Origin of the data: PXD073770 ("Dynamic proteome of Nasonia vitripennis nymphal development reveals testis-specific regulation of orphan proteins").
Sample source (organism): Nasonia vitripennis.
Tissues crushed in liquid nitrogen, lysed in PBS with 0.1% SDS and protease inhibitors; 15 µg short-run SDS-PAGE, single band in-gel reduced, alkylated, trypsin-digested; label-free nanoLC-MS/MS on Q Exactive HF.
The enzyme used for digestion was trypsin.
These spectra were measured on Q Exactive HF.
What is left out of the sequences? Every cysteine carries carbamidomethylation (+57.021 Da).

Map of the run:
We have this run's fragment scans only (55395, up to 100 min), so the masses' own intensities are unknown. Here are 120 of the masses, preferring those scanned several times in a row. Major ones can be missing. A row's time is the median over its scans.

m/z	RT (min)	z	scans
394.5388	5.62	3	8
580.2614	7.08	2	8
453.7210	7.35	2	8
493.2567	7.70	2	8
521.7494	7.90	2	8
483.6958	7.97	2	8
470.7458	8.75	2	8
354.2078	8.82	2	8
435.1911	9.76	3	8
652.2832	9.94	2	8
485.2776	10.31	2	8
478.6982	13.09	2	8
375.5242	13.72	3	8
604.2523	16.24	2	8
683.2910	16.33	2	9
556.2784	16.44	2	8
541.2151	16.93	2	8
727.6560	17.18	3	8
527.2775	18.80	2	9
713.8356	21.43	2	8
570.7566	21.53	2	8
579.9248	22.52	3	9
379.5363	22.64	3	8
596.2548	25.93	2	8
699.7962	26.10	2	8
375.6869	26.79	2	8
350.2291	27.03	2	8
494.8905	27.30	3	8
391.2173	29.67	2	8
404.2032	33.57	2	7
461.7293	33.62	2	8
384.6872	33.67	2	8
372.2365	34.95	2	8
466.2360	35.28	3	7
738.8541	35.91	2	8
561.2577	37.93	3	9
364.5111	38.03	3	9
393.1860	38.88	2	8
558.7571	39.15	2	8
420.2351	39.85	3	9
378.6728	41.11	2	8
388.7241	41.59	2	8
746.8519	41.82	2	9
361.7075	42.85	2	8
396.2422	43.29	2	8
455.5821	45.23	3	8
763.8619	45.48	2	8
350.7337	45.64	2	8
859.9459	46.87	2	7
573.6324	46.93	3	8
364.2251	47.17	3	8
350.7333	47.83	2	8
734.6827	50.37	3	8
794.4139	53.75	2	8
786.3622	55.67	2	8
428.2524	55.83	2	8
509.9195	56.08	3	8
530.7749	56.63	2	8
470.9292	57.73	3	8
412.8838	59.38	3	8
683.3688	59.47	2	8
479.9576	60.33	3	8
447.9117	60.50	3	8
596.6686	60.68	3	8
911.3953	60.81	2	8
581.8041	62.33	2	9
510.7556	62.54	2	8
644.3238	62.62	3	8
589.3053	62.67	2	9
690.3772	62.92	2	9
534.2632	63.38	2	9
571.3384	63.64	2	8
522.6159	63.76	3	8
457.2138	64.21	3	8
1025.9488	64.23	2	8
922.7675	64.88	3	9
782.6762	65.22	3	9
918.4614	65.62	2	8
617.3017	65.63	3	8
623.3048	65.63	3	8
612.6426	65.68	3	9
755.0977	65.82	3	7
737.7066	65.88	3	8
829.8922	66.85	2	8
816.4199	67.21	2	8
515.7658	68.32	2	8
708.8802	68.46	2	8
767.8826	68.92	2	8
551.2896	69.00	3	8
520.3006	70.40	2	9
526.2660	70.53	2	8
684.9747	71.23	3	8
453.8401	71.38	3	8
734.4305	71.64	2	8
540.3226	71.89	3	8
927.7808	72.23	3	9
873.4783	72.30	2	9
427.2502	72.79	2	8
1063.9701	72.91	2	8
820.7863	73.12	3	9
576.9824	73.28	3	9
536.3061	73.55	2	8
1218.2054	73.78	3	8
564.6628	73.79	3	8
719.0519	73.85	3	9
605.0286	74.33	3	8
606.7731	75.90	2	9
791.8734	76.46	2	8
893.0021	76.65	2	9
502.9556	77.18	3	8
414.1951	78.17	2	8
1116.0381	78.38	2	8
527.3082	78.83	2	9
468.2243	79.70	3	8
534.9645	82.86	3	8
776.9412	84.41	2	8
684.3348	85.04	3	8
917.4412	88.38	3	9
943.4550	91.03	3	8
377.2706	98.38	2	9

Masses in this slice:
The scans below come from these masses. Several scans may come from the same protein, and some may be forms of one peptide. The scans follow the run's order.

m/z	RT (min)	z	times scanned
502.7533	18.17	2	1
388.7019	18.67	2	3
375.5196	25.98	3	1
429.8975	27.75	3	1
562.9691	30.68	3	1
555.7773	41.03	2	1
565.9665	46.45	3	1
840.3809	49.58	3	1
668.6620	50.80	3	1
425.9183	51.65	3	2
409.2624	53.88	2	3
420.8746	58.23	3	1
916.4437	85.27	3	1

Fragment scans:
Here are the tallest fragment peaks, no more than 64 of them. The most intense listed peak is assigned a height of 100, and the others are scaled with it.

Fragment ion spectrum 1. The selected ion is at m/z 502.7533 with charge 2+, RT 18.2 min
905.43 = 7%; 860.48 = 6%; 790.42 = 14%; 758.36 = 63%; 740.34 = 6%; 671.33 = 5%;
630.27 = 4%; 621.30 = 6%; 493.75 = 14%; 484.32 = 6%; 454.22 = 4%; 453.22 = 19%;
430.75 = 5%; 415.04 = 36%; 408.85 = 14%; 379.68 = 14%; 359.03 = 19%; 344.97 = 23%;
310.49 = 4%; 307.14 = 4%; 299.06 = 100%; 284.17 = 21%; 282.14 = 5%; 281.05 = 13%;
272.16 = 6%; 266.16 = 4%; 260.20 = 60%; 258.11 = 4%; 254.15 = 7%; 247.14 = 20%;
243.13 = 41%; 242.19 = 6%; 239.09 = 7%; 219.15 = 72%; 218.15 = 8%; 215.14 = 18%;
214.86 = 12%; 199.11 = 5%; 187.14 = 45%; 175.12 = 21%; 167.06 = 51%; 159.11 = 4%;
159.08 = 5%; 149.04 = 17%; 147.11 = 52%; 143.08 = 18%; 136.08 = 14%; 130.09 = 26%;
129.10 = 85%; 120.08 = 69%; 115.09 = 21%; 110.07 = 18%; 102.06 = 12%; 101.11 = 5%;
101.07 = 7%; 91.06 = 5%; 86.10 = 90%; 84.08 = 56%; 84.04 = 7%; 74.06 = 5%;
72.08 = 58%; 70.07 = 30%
Hits:
#1 VFSNCIHK [99%]
Source protein: Glutathione-dependent dehydroascorbate reductase (A0A7M6UP48)
Peak assignments: 147.11 y_1; 284.17 y_2; 671.33 y_5; 758.36 y_6; 379.68 y_6 2+; 905.43 y_7; 453.22 y_7 2+; 247.14 b_2; 129.10 y_1-H2O; 130.09 y_1-NH3; 266.16 y_2-H2O; 740.34 y_6-H2O; 219.15 a_2; 493.75 parent-H2O 2+; 72.08 Imm-V; 84.08 Imm-K-NH3; 86.10 Imm-L/I; 101.11 Imm-K; 110.07 Imm-H; 120.08 Imm-F

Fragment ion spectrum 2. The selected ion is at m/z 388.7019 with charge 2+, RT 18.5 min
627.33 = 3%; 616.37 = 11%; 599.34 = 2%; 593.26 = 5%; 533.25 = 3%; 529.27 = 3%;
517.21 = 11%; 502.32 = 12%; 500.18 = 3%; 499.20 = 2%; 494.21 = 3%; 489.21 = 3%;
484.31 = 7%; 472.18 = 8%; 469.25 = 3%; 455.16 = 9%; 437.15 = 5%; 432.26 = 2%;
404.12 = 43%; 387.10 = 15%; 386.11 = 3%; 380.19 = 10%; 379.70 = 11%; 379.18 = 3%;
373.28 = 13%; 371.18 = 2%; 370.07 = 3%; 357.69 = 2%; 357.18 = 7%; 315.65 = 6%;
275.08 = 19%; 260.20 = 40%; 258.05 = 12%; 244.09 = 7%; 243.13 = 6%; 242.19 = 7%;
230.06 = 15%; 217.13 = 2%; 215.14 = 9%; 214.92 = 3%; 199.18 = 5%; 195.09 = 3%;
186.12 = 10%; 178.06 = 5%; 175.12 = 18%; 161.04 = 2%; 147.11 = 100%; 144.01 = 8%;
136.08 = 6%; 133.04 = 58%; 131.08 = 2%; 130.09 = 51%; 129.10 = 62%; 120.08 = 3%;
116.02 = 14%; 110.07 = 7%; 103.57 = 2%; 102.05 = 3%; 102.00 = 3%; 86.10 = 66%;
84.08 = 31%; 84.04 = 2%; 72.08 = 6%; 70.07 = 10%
Hits: unassigned

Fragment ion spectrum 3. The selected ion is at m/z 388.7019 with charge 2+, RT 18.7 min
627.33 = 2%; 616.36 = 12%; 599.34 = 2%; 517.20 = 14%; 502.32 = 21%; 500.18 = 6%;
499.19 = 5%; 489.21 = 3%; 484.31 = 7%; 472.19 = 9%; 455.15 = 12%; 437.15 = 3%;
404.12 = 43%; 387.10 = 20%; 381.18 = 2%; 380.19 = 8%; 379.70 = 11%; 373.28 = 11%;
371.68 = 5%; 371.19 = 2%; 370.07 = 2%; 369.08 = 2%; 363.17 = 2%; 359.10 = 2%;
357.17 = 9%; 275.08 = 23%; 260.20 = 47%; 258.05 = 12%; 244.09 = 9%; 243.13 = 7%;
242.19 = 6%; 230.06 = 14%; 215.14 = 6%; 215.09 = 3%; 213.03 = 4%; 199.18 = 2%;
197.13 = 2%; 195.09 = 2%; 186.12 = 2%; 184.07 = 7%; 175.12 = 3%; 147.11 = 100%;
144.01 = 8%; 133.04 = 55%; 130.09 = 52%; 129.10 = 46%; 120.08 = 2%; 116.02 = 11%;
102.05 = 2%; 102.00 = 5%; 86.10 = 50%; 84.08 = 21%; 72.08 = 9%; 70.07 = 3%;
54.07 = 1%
Hits: none found

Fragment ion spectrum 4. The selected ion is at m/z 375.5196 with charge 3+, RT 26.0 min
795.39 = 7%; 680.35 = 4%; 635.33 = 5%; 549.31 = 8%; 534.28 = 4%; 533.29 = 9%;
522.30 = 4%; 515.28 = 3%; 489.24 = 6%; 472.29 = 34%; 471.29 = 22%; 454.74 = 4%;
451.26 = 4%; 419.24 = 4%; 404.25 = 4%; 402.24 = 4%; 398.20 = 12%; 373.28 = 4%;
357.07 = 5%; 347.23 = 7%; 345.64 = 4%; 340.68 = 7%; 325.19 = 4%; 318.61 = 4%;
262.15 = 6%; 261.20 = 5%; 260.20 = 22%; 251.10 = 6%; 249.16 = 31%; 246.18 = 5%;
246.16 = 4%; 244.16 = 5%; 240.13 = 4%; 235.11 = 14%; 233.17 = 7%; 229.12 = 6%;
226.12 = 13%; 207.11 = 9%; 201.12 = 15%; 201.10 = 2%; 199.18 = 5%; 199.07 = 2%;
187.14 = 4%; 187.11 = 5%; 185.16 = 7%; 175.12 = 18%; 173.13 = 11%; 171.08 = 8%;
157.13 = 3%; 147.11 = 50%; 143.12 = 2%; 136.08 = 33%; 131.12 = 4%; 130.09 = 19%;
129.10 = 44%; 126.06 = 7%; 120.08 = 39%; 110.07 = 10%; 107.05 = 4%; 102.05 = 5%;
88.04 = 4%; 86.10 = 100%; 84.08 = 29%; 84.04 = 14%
Hits:
#1 ESLDFEKEK [99%]
Source protein: Glutathione-dependent dehydroascorbate reductase (A0A7M6UP48)
Peak assignments: 147.11 y_1; 404.25 y_3; 533.29 y_4; 680.35 y_5; 340.68 y_5 2+; 795.39 y_6; 398.20 y_6 2+; 454.74 y_7 2+; 129.10 y_1-H2O; 130.09 y_1-NH3; 515.28 y_4-H2O; 489.24 y_8-H2O 2+; 199.07 b_2-H2O; 102.05 a_1; 84.04 Imm-E-H2O; 84.08 Imm-K-NH3; 86.10 Imm-L/I; 88.04 Imm-D; 120.08 Imm-F

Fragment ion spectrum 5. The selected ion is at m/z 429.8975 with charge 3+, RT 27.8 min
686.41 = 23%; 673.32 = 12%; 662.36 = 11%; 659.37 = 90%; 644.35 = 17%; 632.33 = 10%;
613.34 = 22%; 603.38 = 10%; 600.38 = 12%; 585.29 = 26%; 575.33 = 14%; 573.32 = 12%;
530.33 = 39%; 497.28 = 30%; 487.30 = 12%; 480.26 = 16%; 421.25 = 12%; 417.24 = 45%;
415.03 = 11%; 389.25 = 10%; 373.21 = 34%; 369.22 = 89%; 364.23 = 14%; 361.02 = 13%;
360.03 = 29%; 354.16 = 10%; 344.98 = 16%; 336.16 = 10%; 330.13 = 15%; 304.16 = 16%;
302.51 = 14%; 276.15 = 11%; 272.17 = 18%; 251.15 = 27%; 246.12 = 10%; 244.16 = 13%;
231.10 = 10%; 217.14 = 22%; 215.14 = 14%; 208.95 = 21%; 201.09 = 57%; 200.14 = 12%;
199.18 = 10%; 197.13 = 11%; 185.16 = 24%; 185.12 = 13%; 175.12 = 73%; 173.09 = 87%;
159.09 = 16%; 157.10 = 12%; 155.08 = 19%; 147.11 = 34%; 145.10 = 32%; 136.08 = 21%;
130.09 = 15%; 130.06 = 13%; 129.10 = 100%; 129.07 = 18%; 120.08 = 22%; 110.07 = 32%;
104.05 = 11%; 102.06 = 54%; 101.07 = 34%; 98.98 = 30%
Hits:
#1 LHLGPGSEQPPR [99%]
Source protein: Glutathione-dependent dehydroascorbate reductase (A0A7M6UP48)
Peak assignments: 175.12 y_1; 272.17 y_2; 369.22 y_3; 185.12 y_3 2+; 497.28 y_4; 251.15 b_2; 364.23 b_3; 421.25 b_4; 575.33 b_6; 662.36 b_7; 480.26 y_4-NH3; 644.35 b_7-H2O; 101.07 Imm-Q; 102.06 Imm-E; 110.07 Imm-H

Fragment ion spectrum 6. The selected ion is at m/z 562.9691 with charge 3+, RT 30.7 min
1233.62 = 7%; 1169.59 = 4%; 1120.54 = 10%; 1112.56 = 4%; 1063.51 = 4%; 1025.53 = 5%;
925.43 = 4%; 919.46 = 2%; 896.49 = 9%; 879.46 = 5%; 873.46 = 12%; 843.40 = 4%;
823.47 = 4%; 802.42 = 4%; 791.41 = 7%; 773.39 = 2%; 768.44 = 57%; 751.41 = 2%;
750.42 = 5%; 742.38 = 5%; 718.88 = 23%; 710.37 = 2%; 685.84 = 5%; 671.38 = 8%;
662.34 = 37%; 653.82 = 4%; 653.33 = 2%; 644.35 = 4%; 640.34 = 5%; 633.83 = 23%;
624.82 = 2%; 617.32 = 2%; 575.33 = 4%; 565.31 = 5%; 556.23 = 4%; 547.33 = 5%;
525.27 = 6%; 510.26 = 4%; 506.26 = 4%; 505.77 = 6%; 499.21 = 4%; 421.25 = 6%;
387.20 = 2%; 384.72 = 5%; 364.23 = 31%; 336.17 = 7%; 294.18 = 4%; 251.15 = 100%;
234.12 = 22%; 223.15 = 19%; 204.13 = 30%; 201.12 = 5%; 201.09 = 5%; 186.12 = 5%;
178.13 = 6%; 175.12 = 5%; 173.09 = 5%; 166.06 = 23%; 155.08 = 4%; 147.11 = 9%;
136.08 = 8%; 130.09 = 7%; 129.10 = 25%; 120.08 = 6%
Against scan 5, this peptide measures about 399.21 Da heavier. Recurring here: that scan's b_2, b_3, b_4 and b_6. Shifted by that mass, divided by the ion's charge: scan 5's y_2 to 671.38 (y_6 here), y_3 to 768.44 (y_7 here), y_3 2+ to 384.72 (y_7 2+ here), y_4 to 896.49 (y_8 here).
Hits:
#1 LHLGPGSEQPPRVDGK [99%]
Source protein: Glutathione-dependent dehydroascorbate reductase (A0A7M6UP48)
Peak assignments: 147.11 y_1; 204.13 y_2; 671.38 y_6; 768.44 y_7; 384.72 y_7 2+; 896.49 y_8; 1025.53 y_9; 1169.59 y_11; 633.83 y_12 2+; 662.34 y_13 2+; 718.88 y_14 2+; 525.27 y_15 3+; 251.15 b_2; 364.23 b_3; 421.25 b_4; 575.33 b_6; 791.41 b_8; 919.46 b_9; 742.38 b_14 2+; 129.10 y_1-H2O; 130.09 y_1-NH3; 186.12 y_2-H2O; 750.42 y_7-H2O; 751.41 y_7-NH3; 624.82 y_12-H2O 2+; 653.33 y_13-H2O 2+; 653.82 y_13-NH3 2+; 644.35 b_7-H2O; 773.39 b_8-H2O; 387.20 b_8-H2O 2+; 223.15 a_2; 547.33 a_6; 155.08 int(GP); 499.21 int(PGSEQ); 565.31 int(PPRVD)

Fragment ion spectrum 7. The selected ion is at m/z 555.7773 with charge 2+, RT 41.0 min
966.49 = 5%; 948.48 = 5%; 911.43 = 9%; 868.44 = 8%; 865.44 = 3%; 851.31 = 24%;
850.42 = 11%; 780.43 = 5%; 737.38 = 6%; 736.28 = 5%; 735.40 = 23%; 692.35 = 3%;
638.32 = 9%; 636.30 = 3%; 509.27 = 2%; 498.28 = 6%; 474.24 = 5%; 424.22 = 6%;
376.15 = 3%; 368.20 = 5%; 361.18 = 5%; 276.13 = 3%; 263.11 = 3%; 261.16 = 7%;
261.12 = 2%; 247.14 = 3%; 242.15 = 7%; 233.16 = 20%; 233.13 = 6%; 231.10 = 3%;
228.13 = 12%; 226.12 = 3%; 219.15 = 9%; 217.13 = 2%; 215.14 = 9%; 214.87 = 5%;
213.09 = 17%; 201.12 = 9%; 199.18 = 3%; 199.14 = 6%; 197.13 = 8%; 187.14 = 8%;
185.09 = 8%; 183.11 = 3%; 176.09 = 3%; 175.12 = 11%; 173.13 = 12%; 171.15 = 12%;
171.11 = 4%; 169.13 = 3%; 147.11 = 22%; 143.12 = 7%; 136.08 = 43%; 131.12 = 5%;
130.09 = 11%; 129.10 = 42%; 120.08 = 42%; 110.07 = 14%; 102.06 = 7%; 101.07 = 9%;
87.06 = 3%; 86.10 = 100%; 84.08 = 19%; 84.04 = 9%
Hits:
#1 YPDPTLYNK [99%]
Source protein: Glutathione-dependent dehydroascorbate reductase (A0A7M6UP48)
Peak assignments: 147.11 y_1; 261.16 y_2; 424.22 y_3; 735.40 y_6; 368.20 y_6 2+; 850.42 y_7; 474.24 y_8 2+; 261.12 b_2; 376.15 b_3; 129.10 y_1-H2O; 130.09 y_1-NH3; 233.13 a_2; 84.08 Imm-K-NH3; 86.10 Imm-L/I; 87.06 Imm-N; 136.08 Imm-Y

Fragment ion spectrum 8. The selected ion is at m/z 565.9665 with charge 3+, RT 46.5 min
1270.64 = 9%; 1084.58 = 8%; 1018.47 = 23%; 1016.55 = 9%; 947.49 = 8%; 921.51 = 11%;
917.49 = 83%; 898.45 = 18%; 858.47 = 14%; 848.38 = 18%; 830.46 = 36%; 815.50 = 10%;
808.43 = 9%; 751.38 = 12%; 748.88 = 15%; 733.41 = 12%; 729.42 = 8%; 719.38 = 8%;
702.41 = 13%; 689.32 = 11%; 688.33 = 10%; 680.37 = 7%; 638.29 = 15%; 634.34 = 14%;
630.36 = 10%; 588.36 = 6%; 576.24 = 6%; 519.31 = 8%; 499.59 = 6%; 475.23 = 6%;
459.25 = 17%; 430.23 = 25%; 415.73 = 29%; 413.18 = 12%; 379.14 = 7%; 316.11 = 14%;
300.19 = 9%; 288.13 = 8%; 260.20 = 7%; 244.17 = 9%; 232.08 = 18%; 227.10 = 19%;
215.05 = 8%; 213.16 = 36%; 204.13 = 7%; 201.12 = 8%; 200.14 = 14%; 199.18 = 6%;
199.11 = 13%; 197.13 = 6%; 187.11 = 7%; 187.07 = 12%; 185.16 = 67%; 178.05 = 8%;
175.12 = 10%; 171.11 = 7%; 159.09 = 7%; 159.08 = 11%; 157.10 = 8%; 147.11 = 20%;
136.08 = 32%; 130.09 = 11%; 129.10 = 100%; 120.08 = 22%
Hits:
#1 AKPEWYLQIHPEGK [99%]
Source protein: Glutathione-dependent dehydroascorbate reductase (A0A7M6UP48)
Peak assignments: 147.11 y_1; 204.13 y_2; 430.23 y_4; 680.37 y_6; 808.43 y_7; 921.51 y_8; 1084.58 y_9; 1270.64 y_10; 748.88 y_12 2+; 499.59 y_12 3+; 200.14 b_2; 129.10 y_1-H2O; 130.09 y_1-NH3; 187.11 y_2-NH3; 136.08 Imm-Y; 159.09 Imm-W
Further peaks fit a co-eluting peptide: ACFLYACPK (2+), giving 232.08 b_2; 244.17 y_2; 379.14 b_3; 475.23 y_4; 638.29 y_5; 751.38 y_6; 898.45 y_7

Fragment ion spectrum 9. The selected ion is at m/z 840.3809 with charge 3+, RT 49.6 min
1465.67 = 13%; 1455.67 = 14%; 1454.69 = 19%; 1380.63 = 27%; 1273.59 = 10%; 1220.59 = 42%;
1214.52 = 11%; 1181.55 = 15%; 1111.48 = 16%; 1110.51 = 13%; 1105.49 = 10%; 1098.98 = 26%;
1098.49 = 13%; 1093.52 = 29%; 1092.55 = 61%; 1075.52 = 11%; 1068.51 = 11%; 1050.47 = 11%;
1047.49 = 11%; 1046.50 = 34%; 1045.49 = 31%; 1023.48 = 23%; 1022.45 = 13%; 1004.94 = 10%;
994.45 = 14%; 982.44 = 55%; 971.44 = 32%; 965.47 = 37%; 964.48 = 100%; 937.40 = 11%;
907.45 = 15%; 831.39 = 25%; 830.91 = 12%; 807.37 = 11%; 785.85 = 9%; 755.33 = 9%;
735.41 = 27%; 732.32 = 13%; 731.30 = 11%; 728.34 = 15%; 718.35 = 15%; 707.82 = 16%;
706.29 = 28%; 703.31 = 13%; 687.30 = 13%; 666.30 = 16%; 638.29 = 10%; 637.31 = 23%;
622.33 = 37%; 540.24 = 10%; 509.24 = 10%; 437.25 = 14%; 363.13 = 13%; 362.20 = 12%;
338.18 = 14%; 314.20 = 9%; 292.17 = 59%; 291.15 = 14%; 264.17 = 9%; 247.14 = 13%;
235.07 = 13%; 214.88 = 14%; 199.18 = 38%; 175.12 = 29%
Hits: none found

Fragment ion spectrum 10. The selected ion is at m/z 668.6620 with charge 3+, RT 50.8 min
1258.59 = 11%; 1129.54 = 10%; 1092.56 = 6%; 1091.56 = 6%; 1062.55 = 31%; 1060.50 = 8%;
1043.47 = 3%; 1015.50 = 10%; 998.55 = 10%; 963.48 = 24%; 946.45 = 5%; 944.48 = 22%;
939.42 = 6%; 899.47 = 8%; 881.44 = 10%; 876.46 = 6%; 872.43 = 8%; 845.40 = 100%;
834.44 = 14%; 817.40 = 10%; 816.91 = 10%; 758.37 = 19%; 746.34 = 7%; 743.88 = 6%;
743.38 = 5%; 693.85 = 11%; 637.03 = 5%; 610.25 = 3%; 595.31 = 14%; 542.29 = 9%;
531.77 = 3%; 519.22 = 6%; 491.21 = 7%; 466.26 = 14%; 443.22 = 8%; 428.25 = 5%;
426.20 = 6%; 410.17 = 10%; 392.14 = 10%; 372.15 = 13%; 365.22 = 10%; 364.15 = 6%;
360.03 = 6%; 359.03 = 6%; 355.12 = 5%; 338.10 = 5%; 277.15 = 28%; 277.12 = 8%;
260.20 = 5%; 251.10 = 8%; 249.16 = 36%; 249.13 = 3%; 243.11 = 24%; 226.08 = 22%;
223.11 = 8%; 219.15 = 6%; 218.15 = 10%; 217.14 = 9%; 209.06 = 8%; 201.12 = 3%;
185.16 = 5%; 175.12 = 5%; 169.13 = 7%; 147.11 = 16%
Hits:
#1 NQEFVKENAVSYETFAK [99%]
Source protein: Glutathione-dependent dehydroascorbate reductase (A0A7M6UP48)
Peak assignments: 147.11 y_1; 218.15 y_2; 365.22 y_3; 466.26 y_4; 595.31 y_5; 758.37 y_6; 845.40 y_7; 944.48 y_8; 1015.50 y_9; 1129.54 y_10; 1258.59 y_11; 693.85 y_12 2+; 743.38 y_13 2+; 816.91 y_14 2+; 881.44 y_15 2+; 243.11 b_2; 372.15 b_3; 519.22 b_4; 1060.50 b_9; 201.12 y_2-NH3; 872.43 y_15-H2O 2+; 226.08 b_2-NH3; 355.12 b_3-NH3; 1043.47 b_9-NH3; 223.11 int(SY-CO); 251.10 int(SY); 277.12 int(EF); 443.22 int(KENA); 743.88 y_13 2+ iso1

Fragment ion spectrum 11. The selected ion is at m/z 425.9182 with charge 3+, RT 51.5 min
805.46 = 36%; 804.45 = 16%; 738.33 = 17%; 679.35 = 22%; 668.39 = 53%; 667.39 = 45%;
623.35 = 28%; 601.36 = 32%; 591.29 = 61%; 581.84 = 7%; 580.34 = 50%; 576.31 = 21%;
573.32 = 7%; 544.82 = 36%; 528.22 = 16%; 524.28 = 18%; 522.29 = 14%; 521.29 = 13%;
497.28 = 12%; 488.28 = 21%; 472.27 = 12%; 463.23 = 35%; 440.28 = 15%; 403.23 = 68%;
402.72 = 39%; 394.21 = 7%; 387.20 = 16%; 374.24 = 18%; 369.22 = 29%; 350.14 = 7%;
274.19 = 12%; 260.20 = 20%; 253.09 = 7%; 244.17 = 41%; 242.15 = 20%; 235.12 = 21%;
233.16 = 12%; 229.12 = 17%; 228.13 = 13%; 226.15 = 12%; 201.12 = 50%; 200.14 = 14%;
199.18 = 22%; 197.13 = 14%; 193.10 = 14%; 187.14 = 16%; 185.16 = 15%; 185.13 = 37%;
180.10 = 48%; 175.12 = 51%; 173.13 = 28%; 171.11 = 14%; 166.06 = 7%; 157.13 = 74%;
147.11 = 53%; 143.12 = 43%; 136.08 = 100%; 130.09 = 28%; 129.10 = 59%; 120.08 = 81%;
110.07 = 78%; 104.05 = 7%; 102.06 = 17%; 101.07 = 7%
Hits:
#1 IPHDIVNINLK [99%]
Source protein: Glutathione-dependent dehydroascorbate reductase (A0A7M6UP48)
Peak assignments: 147.11 y_1; 260.20 y_2; 374.24 y_3; 244.17 y_4 2+; 601.36 y_5; 581.84 y_10 2+; 463.23 b_4; 576.31 b_5; 129.10 y_1-H2O; 130.09 y_1-NH3; 573.32 y_10-NH3 2+; 110.07 Imm-H
Further peaks fit a co-eluting peptide: IALGIHGLQPPR (3+), giving 175.12 y_1; 185.13 b_2; 369.22 y_3; 497.28 y_4; 667.39 y_6; 804.45 y_7

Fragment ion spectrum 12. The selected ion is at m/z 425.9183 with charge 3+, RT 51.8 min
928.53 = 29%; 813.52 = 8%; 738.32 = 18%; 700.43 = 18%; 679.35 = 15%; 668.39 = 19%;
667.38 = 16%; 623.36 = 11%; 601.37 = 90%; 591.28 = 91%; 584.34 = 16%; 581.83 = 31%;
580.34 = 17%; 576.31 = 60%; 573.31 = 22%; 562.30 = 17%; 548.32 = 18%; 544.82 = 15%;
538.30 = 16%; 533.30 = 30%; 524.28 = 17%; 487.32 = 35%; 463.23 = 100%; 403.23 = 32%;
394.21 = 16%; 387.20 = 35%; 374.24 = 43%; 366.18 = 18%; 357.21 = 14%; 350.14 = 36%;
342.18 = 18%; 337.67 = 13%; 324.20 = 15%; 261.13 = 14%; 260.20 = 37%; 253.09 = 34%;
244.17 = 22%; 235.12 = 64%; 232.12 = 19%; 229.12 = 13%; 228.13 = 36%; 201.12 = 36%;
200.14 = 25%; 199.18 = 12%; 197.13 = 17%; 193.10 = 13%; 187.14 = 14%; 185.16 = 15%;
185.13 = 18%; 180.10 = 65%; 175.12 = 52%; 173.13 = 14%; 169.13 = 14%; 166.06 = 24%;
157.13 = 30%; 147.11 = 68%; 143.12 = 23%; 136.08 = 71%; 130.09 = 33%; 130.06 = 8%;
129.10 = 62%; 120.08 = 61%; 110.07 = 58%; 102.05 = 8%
The same precursor as scan 11 and at about the same time. The peaks in common include scan 11's b_4, b_5, y_1, y_2, y_3, y_4 2+, y_5 and y_10 2+.
Hits:
#1 IPHDIVNINLK [99%]
Source protein: Glutathione-dependent dehydroascorbate reductase (A0A7M6UP48)
Peak assignments: 147.11 y_1; 260.20 y_2; 374.24 y_3; 487.32 y_4; 244.17 y_4 2+; 601.37 y_5; 700.43 y_6; 813.52 y_7; 533.30 y_9 2+; 581.83 y_10 2+; 463.23 b_4; 232.12 b_4 2+; 576.31 b_5; 129.10 y_1-H2O; 130.09 y_1-NH3; 357.21 y_3-NH3; 584.34 y_5-NH3; 573.31 y_10-NH3 2+; 548.32 a_5; 342.18 int(NIN); 350.14 int(PHD); 366.18 int(HDI); 562.30 int(PHDIV); 110.07 Imm-H

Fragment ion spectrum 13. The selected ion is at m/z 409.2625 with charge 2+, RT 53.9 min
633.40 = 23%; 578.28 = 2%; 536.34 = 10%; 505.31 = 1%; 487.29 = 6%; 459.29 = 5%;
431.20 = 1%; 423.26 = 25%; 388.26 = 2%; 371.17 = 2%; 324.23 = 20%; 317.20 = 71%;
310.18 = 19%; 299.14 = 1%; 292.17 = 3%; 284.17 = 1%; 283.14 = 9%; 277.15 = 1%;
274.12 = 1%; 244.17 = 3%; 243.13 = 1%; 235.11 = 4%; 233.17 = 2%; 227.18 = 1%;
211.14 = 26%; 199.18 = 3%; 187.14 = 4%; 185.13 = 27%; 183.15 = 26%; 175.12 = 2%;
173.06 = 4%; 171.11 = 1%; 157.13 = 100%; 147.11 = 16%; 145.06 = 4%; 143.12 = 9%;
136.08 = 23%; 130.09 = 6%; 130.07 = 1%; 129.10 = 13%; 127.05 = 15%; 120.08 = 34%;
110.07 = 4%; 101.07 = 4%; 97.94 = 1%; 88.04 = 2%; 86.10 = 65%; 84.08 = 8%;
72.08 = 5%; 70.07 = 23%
Hits:
#1 ALPILYK [98%]
Source protein: Glutathione-dependent dehydroascorbate reductase (A0A7M6UP48)
Peak assignments: 147.11 y_1; 310.18 y_2; 423.26 y_3; 536.34 y_4; 633.40 y_5; 317.20 y_5 2+; 185.13 b_2; 129.10 y_1-H2O; 130.09 y_1-NH3; 292.17 y_2-H2O; 157.13 a_2; 183.15 int(LP-CO); 199.18 int(IL-CO); 211.14 int(LP); 227.18 int(IL); 277.15 int(LY); 324.23 int(LPI); 487.29 int(PILY); 70.07 Imm-P; 84.08 Imm-K-NH3; 86.10 Imm-L/I; 136.08 Imm-Y

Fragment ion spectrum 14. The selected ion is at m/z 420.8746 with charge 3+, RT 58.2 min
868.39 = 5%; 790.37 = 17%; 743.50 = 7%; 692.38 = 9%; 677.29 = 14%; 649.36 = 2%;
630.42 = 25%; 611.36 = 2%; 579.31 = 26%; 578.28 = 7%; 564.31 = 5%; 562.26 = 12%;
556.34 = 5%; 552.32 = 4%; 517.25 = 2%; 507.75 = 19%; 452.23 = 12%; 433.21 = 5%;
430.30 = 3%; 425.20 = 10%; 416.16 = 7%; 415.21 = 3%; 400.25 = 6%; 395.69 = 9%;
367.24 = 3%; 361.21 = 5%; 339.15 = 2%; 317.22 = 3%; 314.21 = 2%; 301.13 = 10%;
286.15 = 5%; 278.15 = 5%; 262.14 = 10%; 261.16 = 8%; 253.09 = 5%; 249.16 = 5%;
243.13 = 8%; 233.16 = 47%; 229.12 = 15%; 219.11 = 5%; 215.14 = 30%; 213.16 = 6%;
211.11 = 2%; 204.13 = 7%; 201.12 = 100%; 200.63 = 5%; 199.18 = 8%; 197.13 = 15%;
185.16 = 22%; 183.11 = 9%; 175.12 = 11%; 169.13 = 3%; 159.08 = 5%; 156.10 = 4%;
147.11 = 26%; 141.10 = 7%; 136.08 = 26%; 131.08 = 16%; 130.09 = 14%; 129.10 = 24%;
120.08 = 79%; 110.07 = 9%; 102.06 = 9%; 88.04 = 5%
Hits:
#1 DLELLDHYDK [99%]
Source protein: Glutathione-dependent dehydroascorbate reductase (A0A7M6UP48)
Peak assignments: 147.11 y_1; 262.14 y_2; 425.20 y_3; 562.26 y_4; 677.29 y_5; 339.15 y_5 2+; 790.37 y_6; 395.69 y_6 2+; 452.23 y_7 2+; 229.12 b_2; 129.10 y_1-H2O; 130.09 y_1-NH3; 507.75 y_8-H2O 2+; 211.11 b_2-H2O; 88.04 a_1; 201.12 a_2; 415.21 parent-NH3 3+; 416.16 int(DHY); 102.06 Imm-E; 110.07 Imm-H; 136.08 Imm-Y
Further peaks fit a co-eluting peptide: VLSLLVAK (2+), giving 213.16 b_2; 317.22 y_3; 430.30 y_4; 630.42 y_6; 743.50 y_7

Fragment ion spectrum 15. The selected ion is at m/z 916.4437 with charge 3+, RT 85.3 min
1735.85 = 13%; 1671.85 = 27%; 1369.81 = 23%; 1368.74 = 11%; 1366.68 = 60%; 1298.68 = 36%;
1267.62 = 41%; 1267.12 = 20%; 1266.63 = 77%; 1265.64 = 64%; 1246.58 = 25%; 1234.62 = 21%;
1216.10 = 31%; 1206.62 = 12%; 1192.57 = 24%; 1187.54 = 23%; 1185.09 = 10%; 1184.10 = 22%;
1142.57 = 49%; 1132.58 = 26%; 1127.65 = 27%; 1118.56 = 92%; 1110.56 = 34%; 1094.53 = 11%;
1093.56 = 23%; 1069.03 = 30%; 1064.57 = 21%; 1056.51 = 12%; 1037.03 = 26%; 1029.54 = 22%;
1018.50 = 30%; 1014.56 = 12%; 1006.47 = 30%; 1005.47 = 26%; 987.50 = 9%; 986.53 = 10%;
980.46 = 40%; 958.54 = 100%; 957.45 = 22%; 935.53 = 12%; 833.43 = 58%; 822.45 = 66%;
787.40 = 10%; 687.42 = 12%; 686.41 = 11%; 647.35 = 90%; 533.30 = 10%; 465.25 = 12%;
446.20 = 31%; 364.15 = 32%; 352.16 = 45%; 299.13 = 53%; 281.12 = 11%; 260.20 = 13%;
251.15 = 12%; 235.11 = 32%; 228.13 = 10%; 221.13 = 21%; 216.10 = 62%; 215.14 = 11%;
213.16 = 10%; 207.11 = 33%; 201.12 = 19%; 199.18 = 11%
Hits:
#1 NTTFFTGDKPGM(+15.99)LDILM(+15.99)WPFVER [99%]
Source protein: Glutathione-dependent dehydroascorbate reductase (A0A7M6UP48)
Peak assignments: 647.35 y_5; 833.43 y_6; 980.46 y_7; 1093.56 y_8; 1206.62 y_9; 1735.85 y_14; 1018.50 y_17 2+; 1069.03 y_18 2+; 1142.57 y_19 2+; 1216.10 y_20 2+; 1266.63 y_21 2+; 216.10 b_2; 1671.85 y_14-CH4SO; 1037.03 y_18-CH4SO 2+; 1110.56 y_19-CH4SO 2+; 1184.10 y_20-CH4SO 2+; 1234.62 y_21-CH4SO 2+; 299.13 b_3-H2O; 446.20 b_4-H2O

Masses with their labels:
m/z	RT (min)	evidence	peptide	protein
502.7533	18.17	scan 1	VFSNCIHK	Glutathione-dependent dehydroascorbate reductase (A0A7M6UP48)
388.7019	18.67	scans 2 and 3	unknown	-
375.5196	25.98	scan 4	ESLDFEKEK	Glutathione-dependent dehydroascorbate reductase (A0A7M6UP48)
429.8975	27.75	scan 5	LHLGPGSEQPPR	Glutathione-dependent dehydroascorbate reductase (A0A7M6UP48)
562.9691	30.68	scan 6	LHLGPGSEQPPRVDGK	Glutathione-dependent dehydroascorbate reductase (A0A7M6UP48)
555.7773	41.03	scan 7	YPDPTLYNK	Glutathione-dependent dehydroascorbate reductase (A0A7M6UP48)
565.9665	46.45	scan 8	AKPEWYLQIHPEGK	Glutathione-dependent dehydroascorbate reductase (A0A7M6UP48)
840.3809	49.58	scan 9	unknown	-
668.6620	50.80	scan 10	NQEFVKENAVSYETFAK	Glutathione-dependent dehydroascorbate reductase (A0A7M6UP48)
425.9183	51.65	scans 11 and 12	IPHDIVNINLK	Glutathione-dependent dehydroascorbate reductase (A0A7M6UP48)
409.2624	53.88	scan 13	ALPILYK	Glutathione-dependent dehydroascorbate reductase (A0A7M6UP48)
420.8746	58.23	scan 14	DLELLDHYDK	Glutathione-dependent dehydroascorbate reductase (A0A7M6UP48)
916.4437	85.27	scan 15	NTTFFTGDKPGM(+15.99)LDILM(+15.99)WPFVER	Glutathione-dependent dehydroascorbate reductase (A0A7M6UP48)

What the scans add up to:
- Scans 1, 4, 5, 6, 7, 8, 10, 11, 12, 13, 14 and 15: 11 peptides of Glutathione-dependent dehydroascorbate reductase (A0A7M6UP48). These scans cover residues 4-19, 43-67, 93-101, 107-116, 120-127, 155-177, 180-195 and 208-224 of its 239 residues.